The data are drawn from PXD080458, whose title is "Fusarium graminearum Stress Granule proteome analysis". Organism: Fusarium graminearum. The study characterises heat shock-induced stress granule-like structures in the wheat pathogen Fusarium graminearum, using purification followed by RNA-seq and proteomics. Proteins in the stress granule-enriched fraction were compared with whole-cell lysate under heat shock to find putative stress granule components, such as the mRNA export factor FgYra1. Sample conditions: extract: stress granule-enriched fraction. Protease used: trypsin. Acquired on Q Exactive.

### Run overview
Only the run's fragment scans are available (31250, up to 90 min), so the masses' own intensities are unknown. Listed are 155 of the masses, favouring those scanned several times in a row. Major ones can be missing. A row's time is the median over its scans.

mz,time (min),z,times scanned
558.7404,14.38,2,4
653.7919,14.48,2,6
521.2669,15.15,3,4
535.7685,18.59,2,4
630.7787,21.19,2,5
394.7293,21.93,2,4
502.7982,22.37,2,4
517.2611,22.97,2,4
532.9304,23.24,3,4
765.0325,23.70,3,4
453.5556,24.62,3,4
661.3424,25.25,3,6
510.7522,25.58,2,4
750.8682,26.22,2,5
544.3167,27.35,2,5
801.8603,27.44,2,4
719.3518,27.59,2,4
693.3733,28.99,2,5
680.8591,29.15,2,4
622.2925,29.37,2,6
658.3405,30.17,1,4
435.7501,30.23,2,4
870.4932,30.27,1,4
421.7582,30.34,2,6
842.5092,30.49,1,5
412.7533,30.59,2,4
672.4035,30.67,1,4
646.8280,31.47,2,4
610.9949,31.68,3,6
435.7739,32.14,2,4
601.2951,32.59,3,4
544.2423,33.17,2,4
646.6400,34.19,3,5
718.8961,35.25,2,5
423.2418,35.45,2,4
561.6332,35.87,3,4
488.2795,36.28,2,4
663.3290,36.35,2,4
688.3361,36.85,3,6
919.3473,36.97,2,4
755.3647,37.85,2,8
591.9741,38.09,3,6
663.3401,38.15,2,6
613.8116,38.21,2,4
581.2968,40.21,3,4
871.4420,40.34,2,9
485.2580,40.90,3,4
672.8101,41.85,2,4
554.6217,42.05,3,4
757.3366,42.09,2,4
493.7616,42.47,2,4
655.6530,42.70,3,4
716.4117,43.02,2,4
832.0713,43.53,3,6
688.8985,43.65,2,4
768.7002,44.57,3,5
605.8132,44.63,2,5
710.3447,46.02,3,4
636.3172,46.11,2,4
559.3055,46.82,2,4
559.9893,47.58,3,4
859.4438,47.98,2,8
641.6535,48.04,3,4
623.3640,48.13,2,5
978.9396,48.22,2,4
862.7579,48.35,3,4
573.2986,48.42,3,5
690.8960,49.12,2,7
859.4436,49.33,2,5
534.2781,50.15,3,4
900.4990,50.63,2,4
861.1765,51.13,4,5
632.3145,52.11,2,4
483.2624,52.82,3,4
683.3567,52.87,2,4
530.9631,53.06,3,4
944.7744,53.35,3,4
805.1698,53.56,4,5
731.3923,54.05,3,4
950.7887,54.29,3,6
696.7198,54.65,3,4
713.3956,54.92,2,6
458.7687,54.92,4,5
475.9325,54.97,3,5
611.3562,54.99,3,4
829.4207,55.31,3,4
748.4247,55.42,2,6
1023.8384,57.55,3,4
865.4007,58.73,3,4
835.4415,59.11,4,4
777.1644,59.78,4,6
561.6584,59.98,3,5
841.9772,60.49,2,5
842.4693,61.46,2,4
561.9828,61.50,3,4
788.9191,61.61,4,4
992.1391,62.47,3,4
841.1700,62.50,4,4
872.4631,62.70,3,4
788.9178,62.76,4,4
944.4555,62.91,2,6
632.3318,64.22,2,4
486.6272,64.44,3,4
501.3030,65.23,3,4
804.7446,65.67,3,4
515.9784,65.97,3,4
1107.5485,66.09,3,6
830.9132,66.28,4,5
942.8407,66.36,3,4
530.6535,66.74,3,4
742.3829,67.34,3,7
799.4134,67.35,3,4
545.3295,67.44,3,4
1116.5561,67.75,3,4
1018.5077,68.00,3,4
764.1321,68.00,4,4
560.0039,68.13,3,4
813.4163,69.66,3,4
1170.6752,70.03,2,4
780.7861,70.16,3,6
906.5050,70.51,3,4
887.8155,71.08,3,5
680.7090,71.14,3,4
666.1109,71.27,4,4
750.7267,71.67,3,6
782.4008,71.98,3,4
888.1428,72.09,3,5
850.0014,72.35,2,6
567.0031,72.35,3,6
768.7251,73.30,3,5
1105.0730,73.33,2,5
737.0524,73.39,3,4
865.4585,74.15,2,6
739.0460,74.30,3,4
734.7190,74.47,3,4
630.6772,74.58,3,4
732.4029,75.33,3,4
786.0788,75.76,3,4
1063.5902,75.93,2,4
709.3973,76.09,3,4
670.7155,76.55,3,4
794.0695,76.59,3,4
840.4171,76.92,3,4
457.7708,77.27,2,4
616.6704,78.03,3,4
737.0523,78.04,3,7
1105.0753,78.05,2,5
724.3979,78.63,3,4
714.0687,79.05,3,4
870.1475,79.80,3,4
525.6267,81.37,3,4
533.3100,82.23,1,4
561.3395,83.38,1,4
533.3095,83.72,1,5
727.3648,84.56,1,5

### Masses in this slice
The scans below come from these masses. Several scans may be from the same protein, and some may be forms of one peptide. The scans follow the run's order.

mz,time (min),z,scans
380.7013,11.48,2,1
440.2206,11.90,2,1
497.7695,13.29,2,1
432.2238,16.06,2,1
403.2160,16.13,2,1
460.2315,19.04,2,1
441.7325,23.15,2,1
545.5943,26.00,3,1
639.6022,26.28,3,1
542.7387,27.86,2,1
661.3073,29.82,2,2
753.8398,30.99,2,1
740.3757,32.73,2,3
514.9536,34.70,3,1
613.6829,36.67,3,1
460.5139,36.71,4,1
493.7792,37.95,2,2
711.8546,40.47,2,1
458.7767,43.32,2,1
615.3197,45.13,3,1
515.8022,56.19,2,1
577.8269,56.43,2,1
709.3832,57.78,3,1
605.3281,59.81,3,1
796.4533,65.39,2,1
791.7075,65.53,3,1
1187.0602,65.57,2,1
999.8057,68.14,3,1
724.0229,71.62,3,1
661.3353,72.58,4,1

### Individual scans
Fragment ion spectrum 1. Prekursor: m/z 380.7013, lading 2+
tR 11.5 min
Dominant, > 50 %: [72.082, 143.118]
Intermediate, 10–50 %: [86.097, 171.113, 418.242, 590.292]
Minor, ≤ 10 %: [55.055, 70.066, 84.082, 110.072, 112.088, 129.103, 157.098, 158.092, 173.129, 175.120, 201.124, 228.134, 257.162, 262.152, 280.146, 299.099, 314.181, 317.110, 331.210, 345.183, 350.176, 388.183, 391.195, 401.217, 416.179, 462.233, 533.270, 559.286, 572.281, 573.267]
ID: AVGDSGVR
Chance of being right: 99%
Labelled peaks: {"175.120": "y1", "331.210": "y3", "418.242": "y4", "533.270": "y5", "590.292": "y6", "345.183": "y7(2+)", "171.113": "b2", "228.134": "b3", "158.092": "y1-NH3", "257.162": "y2-NH3", "314.181": "y3-NH3", "401.217": "y4-NH3", "572.281": "y6-H2O", "573.267": "y6-NH3", "143.118": "a2", "129.103": "internal VG-CO", "157.098": "internal VG", "317.110": "internal GDSG", "72.082": "imm. V", "112.088": "imm. R-NH3"}

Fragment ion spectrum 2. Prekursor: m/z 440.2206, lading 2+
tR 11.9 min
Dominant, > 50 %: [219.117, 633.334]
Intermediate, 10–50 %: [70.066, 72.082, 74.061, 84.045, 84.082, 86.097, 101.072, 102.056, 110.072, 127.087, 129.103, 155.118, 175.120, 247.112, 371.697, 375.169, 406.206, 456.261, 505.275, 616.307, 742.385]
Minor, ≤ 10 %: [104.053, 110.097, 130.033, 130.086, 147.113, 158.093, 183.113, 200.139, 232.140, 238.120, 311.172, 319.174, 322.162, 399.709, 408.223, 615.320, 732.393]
ID: M[+15.9949]VQVSSGR
Chance of being right: 99%
Labelled peaks: {"175.120": "y1", "232.140": "y2", "319.174": "y3", "406.206": "y4", "505.275": "y5", "633.334": "y6", "247.112": "b2", "375.169": "b3", "158.093": "y1-NH3", "615.320": "y6-H2O", "616.307": "y6-NH3", "183.113": "b2-CH4SO", "311.172": "b3-CH4SO", "219.117": "a2", "408.223": "precursor-CH4SO(2+)", "72.082": "imm. V", "84.045": "imm. Q-NH3", "101.072": "imm. Q", "104.053": "imm. M"}

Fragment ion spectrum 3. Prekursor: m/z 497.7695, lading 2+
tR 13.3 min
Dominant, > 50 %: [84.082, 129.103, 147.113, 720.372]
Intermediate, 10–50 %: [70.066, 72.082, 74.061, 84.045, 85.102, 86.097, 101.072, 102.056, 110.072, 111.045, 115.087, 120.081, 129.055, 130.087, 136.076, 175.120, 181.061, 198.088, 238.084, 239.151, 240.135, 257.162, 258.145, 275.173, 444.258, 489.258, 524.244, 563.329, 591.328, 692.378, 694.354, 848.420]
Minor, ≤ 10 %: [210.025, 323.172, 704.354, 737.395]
ID: RVSTFEQK
Chance of being right: 99%
Labelled peaks: {"147.113": "y1", "275.173": "y2", "444.258": "b4", "591.328": "b5", "720.372": "b6", "129.103": "y1-H2O", "130.087": "y1-NH3", "257.162": "y2-H2O", "258.145": "y2-NH3", "239.151": "b2-NH3", "563.329": "a5", "692.378": "a6", "489.258": "precursor-NH3(2+)", "72.082": "imm. V", "74.061": "imm. T", "84.045": "imm. E-H2O", "84.082": "imm. K-NH3", "101.072": "imm. Q", "102.056": "imm. E", "120.081": "imm. F"}

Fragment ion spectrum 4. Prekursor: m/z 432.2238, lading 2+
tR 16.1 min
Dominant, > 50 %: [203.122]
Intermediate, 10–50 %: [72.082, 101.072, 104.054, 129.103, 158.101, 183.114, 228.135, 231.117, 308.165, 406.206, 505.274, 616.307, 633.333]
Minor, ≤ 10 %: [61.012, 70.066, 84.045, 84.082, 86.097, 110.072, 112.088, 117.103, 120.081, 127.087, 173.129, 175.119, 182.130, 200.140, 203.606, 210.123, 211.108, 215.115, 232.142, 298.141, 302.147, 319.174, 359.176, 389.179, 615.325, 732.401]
Against scan 2, this peptide measures about 15.99 Da lighter. The peaks in common include that scan's y1, y2, y3, y4, y5 and y6. Moved by the same mass: scan 2's b2 to 231.117, b3 to 359.176.
ID: MVQVSSGR
Chance of being right: 99%
Labelled peaks: {"175.119": "y1", "232.142": "y2", "319.174": "y3", "406.206": "y4", "203.606": "y4(2+)", "505.274": "y5", "633.333": "y6", "732.401": "y7", "231.117": "b2", "359.176": "b3", "215.115": "y2-NH3", "302.147": "y3-NH3", "389.179": "y4-NH3", "615.325": "y6-H2O", "616.307": "y6-NH3", "308.165": "y6-H2O(2+)", "203.122": "a2", "200.140": "internal VQ-CO", "228.135": "internal VQ", "72.082": "imm. V", "84.045": "imm. Q-NH3", "101.072": "imm. Q", "104.054": "imm. M", "112.088": "imm. R-NH3"}

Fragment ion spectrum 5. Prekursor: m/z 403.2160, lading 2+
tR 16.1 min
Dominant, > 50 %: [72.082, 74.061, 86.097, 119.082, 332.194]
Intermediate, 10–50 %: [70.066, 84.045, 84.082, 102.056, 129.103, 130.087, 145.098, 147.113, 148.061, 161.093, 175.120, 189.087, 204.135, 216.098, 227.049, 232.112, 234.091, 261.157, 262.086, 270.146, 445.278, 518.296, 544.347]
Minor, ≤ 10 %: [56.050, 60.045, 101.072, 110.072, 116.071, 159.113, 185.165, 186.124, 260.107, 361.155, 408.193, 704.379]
ID: TC[+57.0215]VIAGGK
Chance of being right: 99%
Labelled peaks: {"147.113": "y1", "204.135": "y2", "261.157": "y3", "332.194": "y4", "445.278": "y5", "544.347": "y6", "704.379": "y7", "262.086": "b2", "361.155": "b3", "129.103": "y1-H2O", "130.087": "y1-NH3", "186.124": "y2-H2O", "74.061": "a1", "234.091": "a2", "232.112": "internal C[+57.0215]V-CO", "260.107": "internal C[+57.0215]V", "72.082": "imm. V", "84.082": "imm. K-NH3", "86.097": "imm. L/I"}

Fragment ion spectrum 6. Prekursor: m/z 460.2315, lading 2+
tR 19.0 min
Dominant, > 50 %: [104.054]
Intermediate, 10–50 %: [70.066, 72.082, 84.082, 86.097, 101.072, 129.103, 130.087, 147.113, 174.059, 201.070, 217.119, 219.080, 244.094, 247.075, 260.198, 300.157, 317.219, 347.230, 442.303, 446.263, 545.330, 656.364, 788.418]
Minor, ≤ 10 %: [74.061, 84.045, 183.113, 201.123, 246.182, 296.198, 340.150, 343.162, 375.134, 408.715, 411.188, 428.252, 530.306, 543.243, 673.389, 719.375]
ID: MDQVEAVK
Chance of being right: 99%
Labelled peaks: {"147.113": "y1", "246.182": "y2", "317.219": "y3", "446.263": "y4", "545.330": "y5", "673.389": "y6", "788.418": "y7", "247.075": "b2", "375.134": "b3", "129.103": "y1-H2O", "130.087": "y1-NH3", "428.252": "y4-H2O", "656.364": "y6-NH3", "219.080": "a2", "244.094": "internal DQ", "300.157": "internal VEA", "343.162": "internal DQV", "72.082": "imm. V", "84.045": "imm. E-H2O", "84.082": "imm. K-NH3", "101.072": "imm. Q", "104.054": "imm. M"}

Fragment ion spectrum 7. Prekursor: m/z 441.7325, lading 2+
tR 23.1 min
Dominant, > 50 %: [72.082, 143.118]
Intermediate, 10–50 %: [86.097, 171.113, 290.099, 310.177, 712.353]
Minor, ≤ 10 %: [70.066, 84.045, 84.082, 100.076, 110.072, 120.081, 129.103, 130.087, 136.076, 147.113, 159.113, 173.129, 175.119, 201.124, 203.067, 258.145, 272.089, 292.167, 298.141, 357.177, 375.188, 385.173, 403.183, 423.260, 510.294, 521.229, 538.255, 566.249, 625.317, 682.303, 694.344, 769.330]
ID: AVSDSLYK
Chance of being right: 99%
Labelled peaks: {"147.113": "y1", "310.177": "y2", "423.260": "y3", "510.294": "y4", "625.317": "y5", "712.353": "y6", "171.113": "b2", "258.145": "b3", "129.103": "y1-H2O", "130.087": "y1-NH3", "292.167": "y2-H2O", "694.344": "y6-H2O", "143.118": "a2", "173.129": "internal SL-CO", "201.124": "internal SL", "203.067": "internal SD", "272.089": "internal SDS-H2O", "290.099": "internal SDS", "403.183": "internal SDSL", "72.082": "imm. V", "84.082": "imm. K-NH3", "86.097": "imm. L/I", "136.076": "imm. Y"}

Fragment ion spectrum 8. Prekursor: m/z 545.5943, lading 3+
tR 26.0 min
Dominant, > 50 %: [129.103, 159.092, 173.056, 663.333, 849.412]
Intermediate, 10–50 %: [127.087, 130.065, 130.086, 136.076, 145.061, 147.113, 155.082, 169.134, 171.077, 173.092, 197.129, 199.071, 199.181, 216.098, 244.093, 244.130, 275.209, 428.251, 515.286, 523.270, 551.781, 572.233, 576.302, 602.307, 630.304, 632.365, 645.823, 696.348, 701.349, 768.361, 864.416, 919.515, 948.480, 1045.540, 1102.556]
ID: N[+0.9840]GATSTGPVWSGEDKK
Chance of being right: 98%
Labelled peaks: {"147.113": "y1", "275.209": "y2", "576.302": "y5", "663.333": "y6", "849.412": "y7", "948.480": "y8", "1045.540": "y9", "523.270": "y9(2+)", "1102.556": "y10", "551.781": "y10(2+)", "602.307": "y11(2+)", "645.823": "y12(2+)", "696.348": "y13(2+)", "173.056": "b2", "244.093": "b3", "129.103": "y1-H2O", "130.086": "y1-NH3", "572.233": "b7-H2O", "768.361": "b9-H2O", "145.061": "a2", "216.098": "a3", "127.087": "internal GP-CO", "155.082": "internal GP", "169.134": "internal PV-CO", "173.092": "internal AT", "197.129": "internal PV", "244.130": "internal DK", "159.092": "imm. W"}

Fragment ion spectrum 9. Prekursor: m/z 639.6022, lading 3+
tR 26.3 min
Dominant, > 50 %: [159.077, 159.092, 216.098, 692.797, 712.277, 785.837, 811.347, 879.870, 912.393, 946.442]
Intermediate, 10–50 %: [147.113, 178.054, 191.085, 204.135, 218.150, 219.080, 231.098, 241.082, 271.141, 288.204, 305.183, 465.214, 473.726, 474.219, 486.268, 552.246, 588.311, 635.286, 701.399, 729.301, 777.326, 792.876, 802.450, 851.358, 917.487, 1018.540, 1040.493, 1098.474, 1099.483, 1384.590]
ID: SAGMWDNDKTVC[+57.0215]SC[+57.0215]TGK
Chance of being right: 99%
Labelled peaks: {"147.113": "y1", "204.135": "y2", "305.183": "y3", "465.214": "y4", "552.246": "y5", "712.277": "y6", "811.347": "y7", "912.393": "y8", "1040.493": "y9", "635.286": "y11(2+)", "1384.590": "y12", "692.797": "y12(2+)", "785.837": "y13(2+)", "851.358": "y14(2+)", "879.870": "y15(2+)", "159.077": "b2", "216.098": "b3", "777.326": "y13-NH3(2+)", "159.092": "imm. W"}

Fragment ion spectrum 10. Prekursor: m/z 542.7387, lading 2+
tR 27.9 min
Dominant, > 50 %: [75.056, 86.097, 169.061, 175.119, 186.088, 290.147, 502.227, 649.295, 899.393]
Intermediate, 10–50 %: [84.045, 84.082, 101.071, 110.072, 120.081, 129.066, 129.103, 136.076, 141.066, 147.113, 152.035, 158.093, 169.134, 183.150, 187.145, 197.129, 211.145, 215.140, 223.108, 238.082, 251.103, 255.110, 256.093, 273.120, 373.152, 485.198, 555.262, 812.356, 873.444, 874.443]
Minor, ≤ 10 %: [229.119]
ID: GQSYFPDDR
Chance of being right: 99%
Labelled peaks: {"175.119": "y1", "290.147": "y2", "502.227": "y4", "649.295": "y5", "812.356": "y6", "899.393": "y7", "186.088": "b2", "273.120": "b3", "485.198": "y4-NH3", "169.061": "b2-NH3", "255.110": "b3-H2O", "256.093": "b3-NH3", "158.093": "a2", "223.108": "internal SY-CO", "251.103": "internal SY", "84.045": "imm. Q-NH3", "101.071": "imm. Q", "120.081": "imm. F", "136.076": "imm. Y"}

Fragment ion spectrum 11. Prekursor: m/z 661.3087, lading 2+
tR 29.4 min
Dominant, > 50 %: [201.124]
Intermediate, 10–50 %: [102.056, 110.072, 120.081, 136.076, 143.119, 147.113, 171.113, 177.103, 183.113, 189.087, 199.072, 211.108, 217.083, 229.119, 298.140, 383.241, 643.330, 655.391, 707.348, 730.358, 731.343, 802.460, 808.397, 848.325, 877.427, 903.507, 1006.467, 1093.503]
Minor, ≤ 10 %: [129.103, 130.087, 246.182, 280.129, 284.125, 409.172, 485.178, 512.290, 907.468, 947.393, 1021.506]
ID: EVSEFSMEHVK
Chance of being right: 99%
Labelled peaks: {"147.113": "y1", "246.182": "y2", "383.241": "y3", "512.290": "y4", "643.330": "y5", "730.358": "y6", "877.427": "y7", "1006.467": "y8", "1093.503": "y9", "229.119": "b2", "129.103": "y1-H2O", "130.087": "y1-NH3", "211.108": "b2-H2O", "298.140": "b3-H2O", "102.056": "a1", "201.124": "a2", "189.087": "internal SE-CO", "199.072": "internal SE-H2O", "217.083": "internal SE", "110.072": "imm. H", "120.081": "imm. F"}
Probable second peptide in the scan: GLENVTPYSGQR [z=2] - b2 171.113, y6 707.348, y7 808.397, y8 907.468, y9 1021.506

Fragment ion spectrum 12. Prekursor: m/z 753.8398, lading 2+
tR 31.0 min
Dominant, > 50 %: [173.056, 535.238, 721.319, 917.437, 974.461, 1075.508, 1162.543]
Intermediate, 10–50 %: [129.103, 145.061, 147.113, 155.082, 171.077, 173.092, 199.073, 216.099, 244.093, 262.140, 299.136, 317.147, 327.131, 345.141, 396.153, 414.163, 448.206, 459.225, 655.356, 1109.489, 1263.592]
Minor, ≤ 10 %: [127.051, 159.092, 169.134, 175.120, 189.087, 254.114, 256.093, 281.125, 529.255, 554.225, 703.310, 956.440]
Against scan 8, this peptide measures about 128.10 Da lighter. The peaks in common include scan 8's b2, b3 and y1. Shifted by that mass, divided by the ion's charge: that scan's y5 to 448.206 (y4 here), y6 to 535.238 (y5 here), y7 to 721.319 (y6 here), y9 to 917.437 (y8 here), y9(2+) to 459.225 (y8(2+) here).
ID: N[+0.9840]GATSTGPVWSGEDK
Chance of being right: 98%
Labelled peaks: {"147.113": "y1", "262.140": "y2", "448.206": "y4", "535.238": "y5", "721.319": "y6", "917.437": "y8", "459.225": "y8(2+)", "974.461": "y9", "1075.508": "y10", "1162.543": "y11", "1263.592": "y12", "173.056": "b2", "244.093": "b3", "345.141": "b4", "129.103": "y1-H2O", "703.310": "y6-H2O", "529.255": "y10-H2O(2+)", "327.131": "b4-H2O", "414.163": "b5-H2O", "145.061": "a2", "216.099": "a3", "317.147": "a4", "155.082": "internal GP", "171.077": "internal TS-H2O", "173.092": "internal AT", "189.087": "internal TS", "159.092": "imm. W"}

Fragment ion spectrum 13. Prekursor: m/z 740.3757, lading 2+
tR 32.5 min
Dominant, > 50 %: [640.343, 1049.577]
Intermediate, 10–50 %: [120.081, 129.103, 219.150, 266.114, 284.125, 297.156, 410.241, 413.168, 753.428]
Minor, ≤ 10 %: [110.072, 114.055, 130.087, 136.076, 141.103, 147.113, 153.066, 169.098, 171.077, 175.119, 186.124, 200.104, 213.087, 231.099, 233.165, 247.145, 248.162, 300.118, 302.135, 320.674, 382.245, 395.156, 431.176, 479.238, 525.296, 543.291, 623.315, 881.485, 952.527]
ID: TEAEMKASEDLKK
Chance of being right: 80%
Labelled peaks: {"147.113": "y1", "1049.577": "y9", "525.296": "y9(2+)", "231.099": "b2", "302.135": "b3", "431.176": "b4", "129.103": "y1-H2O", "130.087": "y1-NH3", "213.087": "b2-H2O", "284.125": "b3-H2O", "413.168": "b4-H2O"}

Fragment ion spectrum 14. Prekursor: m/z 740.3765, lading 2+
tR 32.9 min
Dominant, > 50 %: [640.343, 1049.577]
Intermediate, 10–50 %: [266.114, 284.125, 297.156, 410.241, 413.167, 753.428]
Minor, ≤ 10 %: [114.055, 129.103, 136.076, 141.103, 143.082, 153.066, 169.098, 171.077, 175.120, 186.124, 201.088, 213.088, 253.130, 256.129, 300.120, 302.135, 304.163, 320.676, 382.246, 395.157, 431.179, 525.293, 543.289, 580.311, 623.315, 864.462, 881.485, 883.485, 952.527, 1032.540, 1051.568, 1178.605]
ID: TEAEMKASEDLKK
Chance of being right: 60%
Labelled peaks: {"1049.577": "y9", "525.293": "y9(2+)", "1178.605": "y10", "302.135": "b3", "431.179": "b4", "129.103": "y1-H2O", "1032.540": "y9-NH3", "213.088": "b2-H2O", "284.125": "b3-H2O", "413.167": "b4-H2O"}

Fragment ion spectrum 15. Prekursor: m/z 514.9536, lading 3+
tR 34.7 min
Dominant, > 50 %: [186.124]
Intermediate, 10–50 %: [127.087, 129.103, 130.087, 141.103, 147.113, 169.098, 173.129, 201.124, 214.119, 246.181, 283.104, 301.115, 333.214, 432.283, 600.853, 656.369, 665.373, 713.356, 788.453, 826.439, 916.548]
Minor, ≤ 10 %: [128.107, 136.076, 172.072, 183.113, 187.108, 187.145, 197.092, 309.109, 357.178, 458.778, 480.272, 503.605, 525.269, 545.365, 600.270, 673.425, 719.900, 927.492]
ID: NVEGNLKDQLVSVK
Chance of being right: 99%
Labelled peaks: {"147.113": "y1", "246.181": "y2", "333.214": "y3", "432.283": "y4", "545.365": "y5", "673.425": "y6", "788.453": "y7", "916.548": "y8", "458.778": "y8(2+)", "600.853": "y11(2+)", "665.373": "y12(2+)", "214.119": "b2", "129.103": "y1-H2O", "130.087": "y1-NH3", "656.369": "y12-H2O(2+)", "197.092": "b2-NH3", "186.124": "a2", "169.098": "internal VS-H2O", "172.072": "internal GN", "187.108": "internal VS", "283.104": "internal EGN-H2O", "301.115": "internal EGN", "357.178": "internal DQL"}

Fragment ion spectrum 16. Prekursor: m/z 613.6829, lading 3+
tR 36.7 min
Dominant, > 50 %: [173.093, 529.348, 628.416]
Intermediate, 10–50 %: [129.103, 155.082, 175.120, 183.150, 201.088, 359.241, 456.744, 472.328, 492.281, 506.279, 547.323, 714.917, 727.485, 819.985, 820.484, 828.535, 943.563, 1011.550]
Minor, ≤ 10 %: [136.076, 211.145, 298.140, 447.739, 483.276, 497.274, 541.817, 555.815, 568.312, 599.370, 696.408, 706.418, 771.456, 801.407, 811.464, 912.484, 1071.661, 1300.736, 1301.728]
ID: AEPLKNDKDTVVGIIAR
Chance of being right: 99%
Labelled peaks: {"175.120": "y1", "359.241": "y3", "472.328": "y4", "529.348": "y5", "628.416": "y6", "727.485": "y7", "828.535": "y8", "943.563": "y9", "1071.661": "y10", "1300.736": "y12", "714.917": "y13(2+)", "771.456": "y14(2+)", "819.985": "y15(2+)", "201.088": "b2", "298.140": "b3", "811.464": "y15-NH3(2+)", "173.093": "a2", "183.150": "internal PL-CO", "211.145": "internal PL", "568.312": "internal PLKND", "696.408": "internal PLKNDK", "820.484": "y15(2+) 13C", "1301.728": "y12 13C"}

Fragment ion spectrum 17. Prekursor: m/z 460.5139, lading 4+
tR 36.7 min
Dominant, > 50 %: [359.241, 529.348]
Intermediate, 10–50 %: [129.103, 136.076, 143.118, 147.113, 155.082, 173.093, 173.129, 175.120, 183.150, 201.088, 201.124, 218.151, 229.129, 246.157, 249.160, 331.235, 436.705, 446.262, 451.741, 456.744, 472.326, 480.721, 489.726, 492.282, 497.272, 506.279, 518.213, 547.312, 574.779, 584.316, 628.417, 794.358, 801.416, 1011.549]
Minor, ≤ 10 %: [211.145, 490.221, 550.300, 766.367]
Same neutral mass as scan 16, in a different charge state and at about the same time. The peaks in common include scan 16's b2, y1, y3, y4, y5 and y6.
ID: AEPLKNDKDTVVGIIAR
Chance of being right: 90%
Labelled peaks: {"175.120": "y1", "246.157": "y2", "359.241": "y3", "472.326": "y4", "529.348": "y5", "628.417": "y6", "201.088": "b2", "229.129": "y2-NH3", "173.093": "a2", "173.129": "internal TV-CO", "183.150": "internal PL-CO", "201.124": "internal TV", "211.145": "internal PL"}
Probable second peptide in the scan: YIHDQHPSIGFTDLAK [z=4] - y1 147.113, y2 218.151, y3 331.235, y4 446.262, y5 547.312, b6 794.358

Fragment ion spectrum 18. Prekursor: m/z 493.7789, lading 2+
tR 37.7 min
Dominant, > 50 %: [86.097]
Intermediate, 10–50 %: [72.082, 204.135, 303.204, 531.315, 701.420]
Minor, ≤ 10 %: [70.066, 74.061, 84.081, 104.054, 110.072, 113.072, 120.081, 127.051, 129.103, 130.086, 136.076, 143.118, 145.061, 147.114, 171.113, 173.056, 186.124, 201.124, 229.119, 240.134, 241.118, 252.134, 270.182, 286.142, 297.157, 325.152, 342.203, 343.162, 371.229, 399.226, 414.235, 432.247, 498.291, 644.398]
ID: GDLGLVEVGK
Chance of being right: 99%
Labelled peaks: {"147.114": "y1", "204.135": "y2", "303.204": "y3", "432.247": "y4", "531.315": "y5", "644.398": "y6", "701.420": "y7", "173.056": "b2", "286.142": "b3", "343.162": "b4", "129.103": "y1-H2O", "130.086": "y1-NH3", "186.124": "y2-H2O", "414.235": "y4-H2O", "325.152": "b4-H2O", "145.061": "a2", "143.118": "internal LG-CO", "171.113": "internal LG", "201.124": "internal DL-CO", "229.119": "internal DL", "270.182": "internal GLV", "342.203": "internal LVE", "399.226": "internal DLGL", "72.082": "imm. V", "84.081": "imm. K-NH3", "86.097": "imm. L/I"}

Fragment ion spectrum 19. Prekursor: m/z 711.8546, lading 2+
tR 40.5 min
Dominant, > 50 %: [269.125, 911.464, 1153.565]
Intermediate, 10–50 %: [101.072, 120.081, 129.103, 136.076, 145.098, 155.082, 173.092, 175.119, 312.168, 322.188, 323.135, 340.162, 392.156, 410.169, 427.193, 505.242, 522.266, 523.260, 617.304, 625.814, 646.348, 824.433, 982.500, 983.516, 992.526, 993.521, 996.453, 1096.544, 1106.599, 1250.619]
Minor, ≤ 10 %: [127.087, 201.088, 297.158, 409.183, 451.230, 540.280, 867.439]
ID: TAPGNASLPYEFR
Chance of being right: 99%
Labelled peaks: {"175.119": "y1", "322.188": "y2", "451.230": "y3", "824.433": "y6", "911.464": "y7", "982.500": "y8", "1096.544": "y9", "1153.565": "y10", "1250.619": "y11", "625.814": "y11(2+)", "173.092": "b2", "617.304": "y11-NH3(2+)", "155.082": "b2-H2O", "145.098": "a2", "269.125": "internal PGN", "340.162": "internal APGN", "427.193": "internal PGNAS", "540.280": "internal PGNASL", "120.081": "imm. F", "136.076": "imm. Y"}

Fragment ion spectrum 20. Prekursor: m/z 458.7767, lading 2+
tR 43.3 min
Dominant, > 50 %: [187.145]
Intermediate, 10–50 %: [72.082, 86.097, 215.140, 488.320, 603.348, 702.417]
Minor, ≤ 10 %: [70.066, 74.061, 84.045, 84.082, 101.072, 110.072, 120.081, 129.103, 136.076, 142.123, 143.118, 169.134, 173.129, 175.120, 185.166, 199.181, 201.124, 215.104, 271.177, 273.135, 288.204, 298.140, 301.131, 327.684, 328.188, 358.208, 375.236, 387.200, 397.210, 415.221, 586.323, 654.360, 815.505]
ID: TLVDLSIR
Chance of being right: 99%
Labelled peaks: {"175.120": "y1", "288.204": "y2", "375.236": "y3", "488.320": "y4", "603.348": "y5", "702.417": "y6", "815.505": "y7", "215.140": "b2", "271.177": "y2-NH3", "358.208": "y3-NH3", "586.323": "y5-NH3", "74.061": "a1", "187.145": "a2", "173.129": "internal LS-CO", "201.124": "internal LS", "215.104": "internal VD", "328.188": "internal LVD", "415.221": "internal VDLS", "72.082": "imm. V", "86.097": "imm. L/I"}

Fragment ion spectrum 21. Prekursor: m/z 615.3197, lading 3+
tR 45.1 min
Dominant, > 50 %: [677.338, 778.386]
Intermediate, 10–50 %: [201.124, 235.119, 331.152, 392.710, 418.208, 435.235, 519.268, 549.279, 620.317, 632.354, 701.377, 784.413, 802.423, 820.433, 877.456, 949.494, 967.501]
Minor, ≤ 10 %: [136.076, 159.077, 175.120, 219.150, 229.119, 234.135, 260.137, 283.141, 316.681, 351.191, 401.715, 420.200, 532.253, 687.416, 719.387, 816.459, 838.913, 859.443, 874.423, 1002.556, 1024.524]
ID: HPNAVLSTFVTGANPYR
Chance of being right: 99%
Labelled peaks: {"175.120": "y1", "435.235": "y3", "549.279": "y4", "620.317": "y5", "677.338": "y6", "778.386": "y7", "877.456": "y8", "1024.524": "y9", "235.119": "b2", "420.200": "b4", "519.268": "b5", "260.137": "b5(2+)", "632.354": "b6", "316.681": "b6(2+)", "719.387": "b7", "820.433": "b8", "967.501": "b9", "418.208": "y3-NH3", "532.253": "y4-NH3", "859.443": "y8-H2O", "331.152": "b3-H2O", "701.377": "b7-H2O", "351.191": "b7-H2O(2+)", "802.423": "b8-H2O", "401.715": "b8-H2O(2+)", "949.494": "b9-H2O", "159.077": "internal TG", "201.124": "internal LS", "283.141": "internal PNA", "136.076": "imm. Y"}

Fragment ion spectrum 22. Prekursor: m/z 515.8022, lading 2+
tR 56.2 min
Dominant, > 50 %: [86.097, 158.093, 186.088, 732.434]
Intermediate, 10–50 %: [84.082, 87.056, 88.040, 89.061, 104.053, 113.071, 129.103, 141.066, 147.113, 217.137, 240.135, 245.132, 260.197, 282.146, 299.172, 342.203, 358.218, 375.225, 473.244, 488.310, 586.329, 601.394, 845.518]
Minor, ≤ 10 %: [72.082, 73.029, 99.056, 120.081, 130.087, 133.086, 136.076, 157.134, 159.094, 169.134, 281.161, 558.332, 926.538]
ID: NALMLLDLK
Chance of being right: 99%
Labelled peaks: {"147.113": "y1", "260.197": "y2", "375.225": "y3", "488.310": "y4", "601.394": "y5", "732.434": "y6", "845.518": "y7", "186.088": "b2", "299.172": "b3", "129.103": "y1-H2O", "130.087": "y1-NH3", "281.161": "b3-H2O", "282.146": "b3-NH3", "87.056": "a1", "158.093": "a2", "217.137": "internal LM-CO", "245.132": "internal LM", "342.203": "internal LLD", "358.218": "internal LML", "473.244": "internal MLLD", "84.082": "imm. K-NH3", "86.097": "imm. L/I", "88.040": "imm. D", "104.053": "imm. M"}

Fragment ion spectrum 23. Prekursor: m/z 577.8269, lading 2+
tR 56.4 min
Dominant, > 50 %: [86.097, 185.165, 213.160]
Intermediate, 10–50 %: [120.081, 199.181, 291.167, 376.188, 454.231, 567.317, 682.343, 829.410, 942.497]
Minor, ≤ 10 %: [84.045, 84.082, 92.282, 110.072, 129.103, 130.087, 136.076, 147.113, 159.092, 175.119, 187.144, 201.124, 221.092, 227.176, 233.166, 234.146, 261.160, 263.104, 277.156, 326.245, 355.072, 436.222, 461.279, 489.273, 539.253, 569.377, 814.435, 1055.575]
ID: VLLFDIYGSK
Chance of being right: 99%
Labelled peaks: {"147.113": "y1", "234.146": "y2", "291.167": "y3", "454.231": "y4", "567.317": "y5", "682.343": "y6", "829.410": "y7", "942.497": "y8", "1055.575": "y9", "213.160": "b2", "326.245": "b3", "129.103": "y1-H2O", "130.087": "y1-NH3", "436.222": "y4-H2O", "185.165": "a2", "199.181": "internal LL-CO", "221.092": "internal YG", "227.176": "internal LL", "233.166": "internal LF-CO", "261.160": "internal LF", "263.104": "internal FD", "277.156": "internal IY", "376.188": "internal LFD", "489.273": "internal LLFD", "539.253": "internal FDIY", "84.082": "imm. K-NH3", "86.097": "imm. L/I", "120.081": "imm. F", "136.076": "imm. Y"}

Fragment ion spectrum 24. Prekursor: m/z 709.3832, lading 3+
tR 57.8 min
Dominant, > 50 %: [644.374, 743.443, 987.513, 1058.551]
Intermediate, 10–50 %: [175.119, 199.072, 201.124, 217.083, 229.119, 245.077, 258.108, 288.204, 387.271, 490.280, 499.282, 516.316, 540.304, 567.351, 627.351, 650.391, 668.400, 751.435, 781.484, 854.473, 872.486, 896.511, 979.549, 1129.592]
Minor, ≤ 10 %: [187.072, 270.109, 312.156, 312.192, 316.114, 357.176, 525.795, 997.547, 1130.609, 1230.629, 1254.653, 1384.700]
ID: DIKPLTLDTAADEVQEVIR
Chance of being right: 50%
Other candidates: DIKPLTIDTAADEVQEVIR (confidence 50%)
Labelled peaks under the best match: {"175.119": "y1", "288.204": "y2", "387.271": "y3", "516.316": "y4", "644.374": "y5", "743.443": "y6", "872.486": "y7", "987.513": "y8", "1058.551": "y9", "1129.592": "y10", "1230.629": "y11", "229.119": "b2", "567.351": "b5", "668.400": "b6", "781.484": "b7", "896.511": "b8", "499.282": "b9(2+)", "1254.653": "b12", "627.351": "y5-NH3", "854.473": "y7-H2O", "650.391": "b6-H2O", "979.549": "b9-H2O", "490.280": "b9-H2O(2+)", "525.795": "b10-H2O(2+)", "201.124": "a2", "187.072": "internal AD", "199.072": "internal DT-H2O", "217.083": "internal DT", "245.077": "internal DE", "258.108": "internal QE", "312.192": "internal PLT", "316.114": "internal ADE", "357.176": "internal EVQ", "540.304": "internal PLTLD"}

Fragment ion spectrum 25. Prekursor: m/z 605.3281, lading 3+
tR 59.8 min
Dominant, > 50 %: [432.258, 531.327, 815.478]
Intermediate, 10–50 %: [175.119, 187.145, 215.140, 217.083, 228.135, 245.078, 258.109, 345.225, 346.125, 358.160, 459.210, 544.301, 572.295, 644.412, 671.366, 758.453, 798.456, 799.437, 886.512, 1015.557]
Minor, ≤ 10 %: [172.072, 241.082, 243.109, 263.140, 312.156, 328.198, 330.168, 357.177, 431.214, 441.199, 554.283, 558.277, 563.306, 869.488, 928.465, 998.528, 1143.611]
ID: LTDEIVQEAGNLVSGIR
Chance of being right: 99%
Labelled peaks: {"175.119": "y1", "345.225": "y3", "432.258": "y4", "531.327": "y5", "644.412": "y6", "758.453": "y7", "815.478": "y8", "886.512": "y9", "1015.557": "y10", "1143.611": "y11", "215.140": "b2", "330.168": "b3", "459.210": "b4", "572.295": "b5", "671.366": "b6", "928.465": "b8", "328.198": "y3-NH3", "798.456": "y8-NH3", "869.488": "y9-NH3", "998.528": "y10-NH3", "563.306": "y11-H2O(2+)", "312.156": "b3-H2O", "441.199": "b4-H2O", "554.283": "b5-H2O", "187.145": "a2", "431.214": "a4", "544.301": "a5", "172.072": "internal GN", "217.083": "internal TD", "228.135": "internal VQ", "243.109": "internal AGN", "245.078": "internal DE", "258.109": "internal QE", "346.125": "internal TDE", "357.177": "internal VQE", "358.160": "internal DEI"}

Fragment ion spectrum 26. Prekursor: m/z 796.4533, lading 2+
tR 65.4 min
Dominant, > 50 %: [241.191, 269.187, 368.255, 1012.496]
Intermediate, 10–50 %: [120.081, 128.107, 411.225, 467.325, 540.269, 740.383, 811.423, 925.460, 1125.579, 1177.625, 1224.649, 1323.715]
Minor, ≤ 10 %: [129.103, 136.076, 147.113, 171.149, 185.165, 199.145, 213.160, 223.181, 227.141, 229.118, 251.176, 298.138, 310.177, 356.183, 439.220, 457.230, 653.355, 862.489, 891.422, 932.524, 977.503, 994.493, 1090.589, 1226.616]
ID: unidentified

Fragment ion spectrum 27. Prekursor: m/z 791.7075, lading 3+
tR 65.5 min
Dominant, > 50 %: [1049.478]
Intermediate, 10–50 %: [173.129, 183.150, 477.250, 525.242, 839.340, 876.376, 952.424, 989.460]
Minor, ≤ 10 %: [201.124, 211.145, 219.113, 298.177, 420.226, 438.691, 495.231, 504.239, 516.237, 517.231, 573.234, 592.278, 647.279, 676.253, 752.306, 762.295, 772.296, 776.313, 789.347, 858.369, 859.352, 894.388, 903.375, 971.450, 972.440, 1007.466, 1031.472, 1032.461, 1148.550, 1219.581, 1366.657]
ID: TVDNSFETLFAVPLSC[+57.0215]DGC[+57.0215]IK
Chance of being right: 99%
Labelled peaks: {"420.226": "y3", "477.250": "y4", "592.278": "y5", "752.306": "y6", "839.340": "y7", "952.424": "y8", "1049.478": "y9", "525.242": "y9(2+)", "1148.550": "y10", "1219.581": "y11", "1366.657": "y12", "201.124": "b2", "517.231": "b5", "894.388": "b8", "1007.466": "b9", "1031.472": "y9-H2O", "1032.461": "y9-NH3", "516.237": "y9-H2O(2+)", "776.313": "b7-NH3", "876.376": "b8-H2O", "989.460": "b9-H2O", "173.129": "a2", "183.150": "internal PL-CO", "211.145": "internal PL", "219.113": "internal FA", "298.177": "internal PLS", "573.234": "internal PLSC[+57.0215]D"}

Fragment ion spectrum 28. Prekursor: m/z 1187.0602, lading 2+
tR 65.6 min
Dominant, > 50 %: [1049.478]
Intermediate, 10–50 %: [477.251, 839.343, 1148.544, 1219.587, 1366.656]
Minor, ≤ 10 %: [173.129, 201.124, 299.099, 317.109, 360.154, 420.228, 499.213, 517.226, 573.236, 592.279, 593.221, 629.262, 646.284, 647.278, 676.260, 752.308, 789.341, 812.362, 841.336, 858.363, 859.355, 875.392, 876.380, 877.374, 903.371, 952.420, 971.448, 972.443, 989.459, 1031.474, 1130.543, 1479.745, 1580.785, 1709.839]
The same neutral mass as scan 27, at another charge and at about the same time. Recurring here: scan 27's y5, y6, y7, y8, y9, y10, y11 and y12.
ID: TVDNSFETLFAVPLSC[+57.0215]DGC[+57.0215]IK
Chance of being right: 99%
Labelled peaks: {"420.228": "y3", "477.251": "y4", "592.279": "y5", "752.308": "y6", "839.343": "y7", "952.420": "y8", "1049.478": "y9", "1148.544": "y10", "1219.587": "y11", "1366.656": "y12", "1479.745": "y13", "1580.785": "y14", "1709.839": "y15", "201.124": "b2", "517.226": "b5", "1031.474": "y9-H2O", "1130.543": "y10-H2O", "499.213": "b5-H2O", "646.284": "b6-H2O", "876.380": "b8-H2O", "989.459": "b9-H2O", "173.129": "a2", "299.099": "internal DNS-H2O", "317.109": "internal DNS", "573.236": "internal PLSC[+57.0215]D"}

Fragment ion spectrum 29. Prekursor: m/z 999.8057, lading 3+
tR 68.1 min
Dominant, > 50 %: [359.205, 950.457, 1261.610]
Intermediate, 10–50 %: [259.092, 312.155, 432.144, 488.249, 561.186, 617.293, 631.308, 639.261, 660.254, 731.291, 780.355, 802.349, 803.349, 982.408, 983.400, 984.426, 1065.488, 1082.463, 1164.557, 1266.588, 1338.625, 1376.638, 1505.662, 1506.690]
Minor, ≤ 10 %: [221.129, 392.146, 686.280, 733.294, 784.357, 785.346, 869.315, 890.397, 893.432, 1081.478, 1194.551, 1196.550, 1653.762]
ID: GSGASNSAAVSILETFEDPVDGLYEEPSR
Chance of being right: 90%
Labelled peaks: {"359.205": "y3", "488.249": "y4", "617.293": "y5", "780.355": "y6", "893.432": "y7", "950.457": "y8", "1065.488": "y9", "1164.557": "y10", "1261.610": "y11", "631.308": "y11(2+)", "1376.638": "y12", "686.280": "b9-NH3", "784.357": "b10-H2O", "785.346": "b10-NH3", "259.092": "internal EE", "312.155": "internal DPV", "392.146": "internal FED"}

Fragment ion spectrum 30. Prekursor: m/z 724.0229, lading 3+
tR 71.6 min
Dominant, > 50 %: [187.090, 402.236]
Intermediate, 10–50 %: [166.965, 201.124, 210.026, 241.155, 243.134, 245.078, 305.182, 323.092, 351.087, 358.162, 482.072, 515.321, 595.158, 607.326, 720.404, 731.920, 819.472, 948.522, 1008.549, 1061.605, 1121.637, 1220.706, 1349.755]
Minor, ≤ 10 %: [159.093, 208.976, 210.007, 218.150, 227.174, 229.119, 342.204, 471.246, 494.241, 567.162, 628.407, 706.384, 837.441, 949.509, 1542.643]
ID: unknown

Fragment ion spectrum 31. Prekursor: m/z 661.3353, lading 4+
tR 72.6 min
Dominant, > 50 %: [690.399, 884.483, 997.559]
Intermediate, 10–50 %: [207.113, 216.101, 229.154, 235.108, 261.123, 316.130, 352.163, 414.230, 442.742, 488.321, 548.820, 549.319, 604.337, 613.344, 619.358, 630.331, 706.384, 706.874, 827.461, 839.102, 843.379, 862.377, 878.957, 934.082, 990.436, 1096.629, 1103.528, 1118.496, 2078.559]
ID: GASFVDHEFQIWEVIGHAMVLTR
Chance of being right: 99%
Labelled peaks: {"488.321": "y4", "619.358": "y5", "690.399": "y6", "827.461": "y7", "414.230": "y7(2+)", "884.483": "y8", "442.742": "y8(2+)", "997.559": "y9", "1096.629": "y10", "548.820": "y10(2+)", "613.344": "y11(2+)", "706.384": "y12(2+)", "216.101": "b3", "843.379": "b8", "990.436": "b9", "1118.496": "b10", "604.337": "y11-H2O(2+)", "207.113": "internal SF-CO", "235.108": "internal SF", "316.130": "internal WE", "352.163": "internal VDH", "549.319": "y10(2+) 13C"}

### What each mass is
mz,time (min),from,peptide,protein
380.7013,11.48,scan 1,AVGDSGVR,AB hydrolase-1 domain-containing protein (A0A2H3GC87)
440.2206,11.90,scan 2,M[+15.9949]VQVSSGR,Superoxide dismutase 1 copper chaperone (A0A4U9F844)
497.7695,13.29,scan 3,RVSTFEQK,MRS2
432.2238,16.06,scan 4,MVQVSSGR,Superoxide dismutase 1 copper chaperone (A0A4U9F844)
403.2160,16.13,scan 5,TC[+57.0215]VIAGGK,AB hydrolase-1 domain-containing protein (A0A2H3GC87)
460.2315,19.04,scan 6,MDQVEAVK,AB hydrolase-1 domain-containing protein (A0A2H3GC87)
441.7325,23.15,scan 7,AVSDSLYK,Superoxide dismutase 1 copper chaperone (A0A4U9F844)
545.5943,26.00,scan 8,N[+0.9840]GATSTGPVWSGEDKK,Superoxide dismutase 1 copper chaperone (A0A4U9F844)
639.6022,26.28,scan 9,SAGMWDNDKTVC[+57.0215]SC[+57.0215]TGK,Superoxide dismutase 1 copper chaperone (A0A4U9F844)
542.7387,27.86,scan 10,GQSYFPDDR,MRS2
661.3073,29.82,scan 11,EVSEFSMEHVK,AB hydrolase-1 domain-containing protein (A0A2H3GC87)
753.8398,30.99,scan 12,N[+0.9840]GATSTGPVWSGEDK,Superoxide dismutase 1 copper chaperone (A0A4U9F844)
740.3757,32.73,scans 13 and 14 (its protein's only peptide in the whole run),TEAEMKASEDLKK (uncertain),"MB of Equus caballus, a contaminant, if the peptide is right (rests on one peptide)"
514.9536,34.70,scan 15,NVEGNLKDQLVSVK,Superoxide dismutase 1 copper chaperone (A0A4U9F844)
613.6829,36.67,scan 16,AEPLKNDKDTVVGIIAR,Superoxide dismutase 1 copper chaperone (A0A4U9F844)
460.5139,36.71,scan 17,AEPLKNDKDTVVGIIAR,Superoxide dismutase 1 copper chaperone (A0A4U9F844)
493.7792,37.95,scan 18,GDLGLVEVGK,Superoxide dismutase 1 copper chaperone (A0A4U9F844)
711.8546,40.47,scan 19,TAPGNASLPYEFR,MRS2
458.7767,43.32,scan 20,TLVDLSIR,Superoxide dismutase 1 copper chaperone (A0A4U9F844)
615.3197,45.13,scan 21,HPNAVLSTFVTGANPYR,AB hydrolase-1 domain-containing protein (A0A2H3GC87)
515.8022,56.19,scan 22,NALMLLDLK,MRS2
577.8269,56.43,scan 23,VLLFDIYGSK,MRS2
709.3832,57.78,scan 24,DIKPLTLDTAADEVQEVIR (I or L uncertain),AB hydrolase-1 domain-containing protein (A0A2H3GC87)
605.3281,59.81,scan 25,LTDEIVQEAGNLVSGIR,MRS2
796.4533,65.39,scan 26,not assigned,-
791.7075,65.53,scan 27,TVDNSFETLFAVPLSC[+57.0215]DGC[+57.0215]IK,Superoxide dismutase 1 copper chaperone (A0A4U9F844)
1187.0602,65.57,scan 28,TVDNSFETLFAVPLSC[+57.0215]DGC[+57.0215]IK,Superoxide dismutase 1 copper chaperone (A0A4U9F844)
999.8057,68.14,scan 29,GSGASNSAAVSILETFEDPVDGLYEEPSR,Superoxide dismutase 1 copper chaperone (A0A4U9F844)
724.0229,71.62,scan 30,not assigned,-
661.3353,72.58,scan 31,GASFVDHEFQIWEVIGHAMVLTR,Superoxide dismutase 1 copper chaperone (A0A4U9F844)

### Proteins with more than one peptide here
- Scans 1, 5, 6, 11, 21 and 24: 6 peptides of AB hydrolase-1 domain-containing protein (FUG_LOCUS542127, A0A2H3GC87, Gibberella zeae). These scans cover residues 63-81, 108-124 and 183-217 of its 274 residues.
- Scans 2, 4, 7, 8, 9, 12, 15, 16, 17, 18, 20, 27, 28, 29 and 31: 12 peptides of Superoxide dismutase 1 copper chaperone (FUG_LOCUS133114, A0A4U9F844, Gibberella zeae). These scans cover residues 46-74, 80-93, 135-163, 171-186, 205-220, 223-232, 236-258 and 263-296 of its 311 residues.
- Scans 3, 10, 19, 22, 23 and 25: 6 peptides of Mitochondrial inner membrane magnesium transporter MRS2 (MRS2, Q4I298, Gibberella zeae). These scans cover residues 238-247, 267-279, 328-335, 385-401, 416-424 and 498-506 of its 537 residues.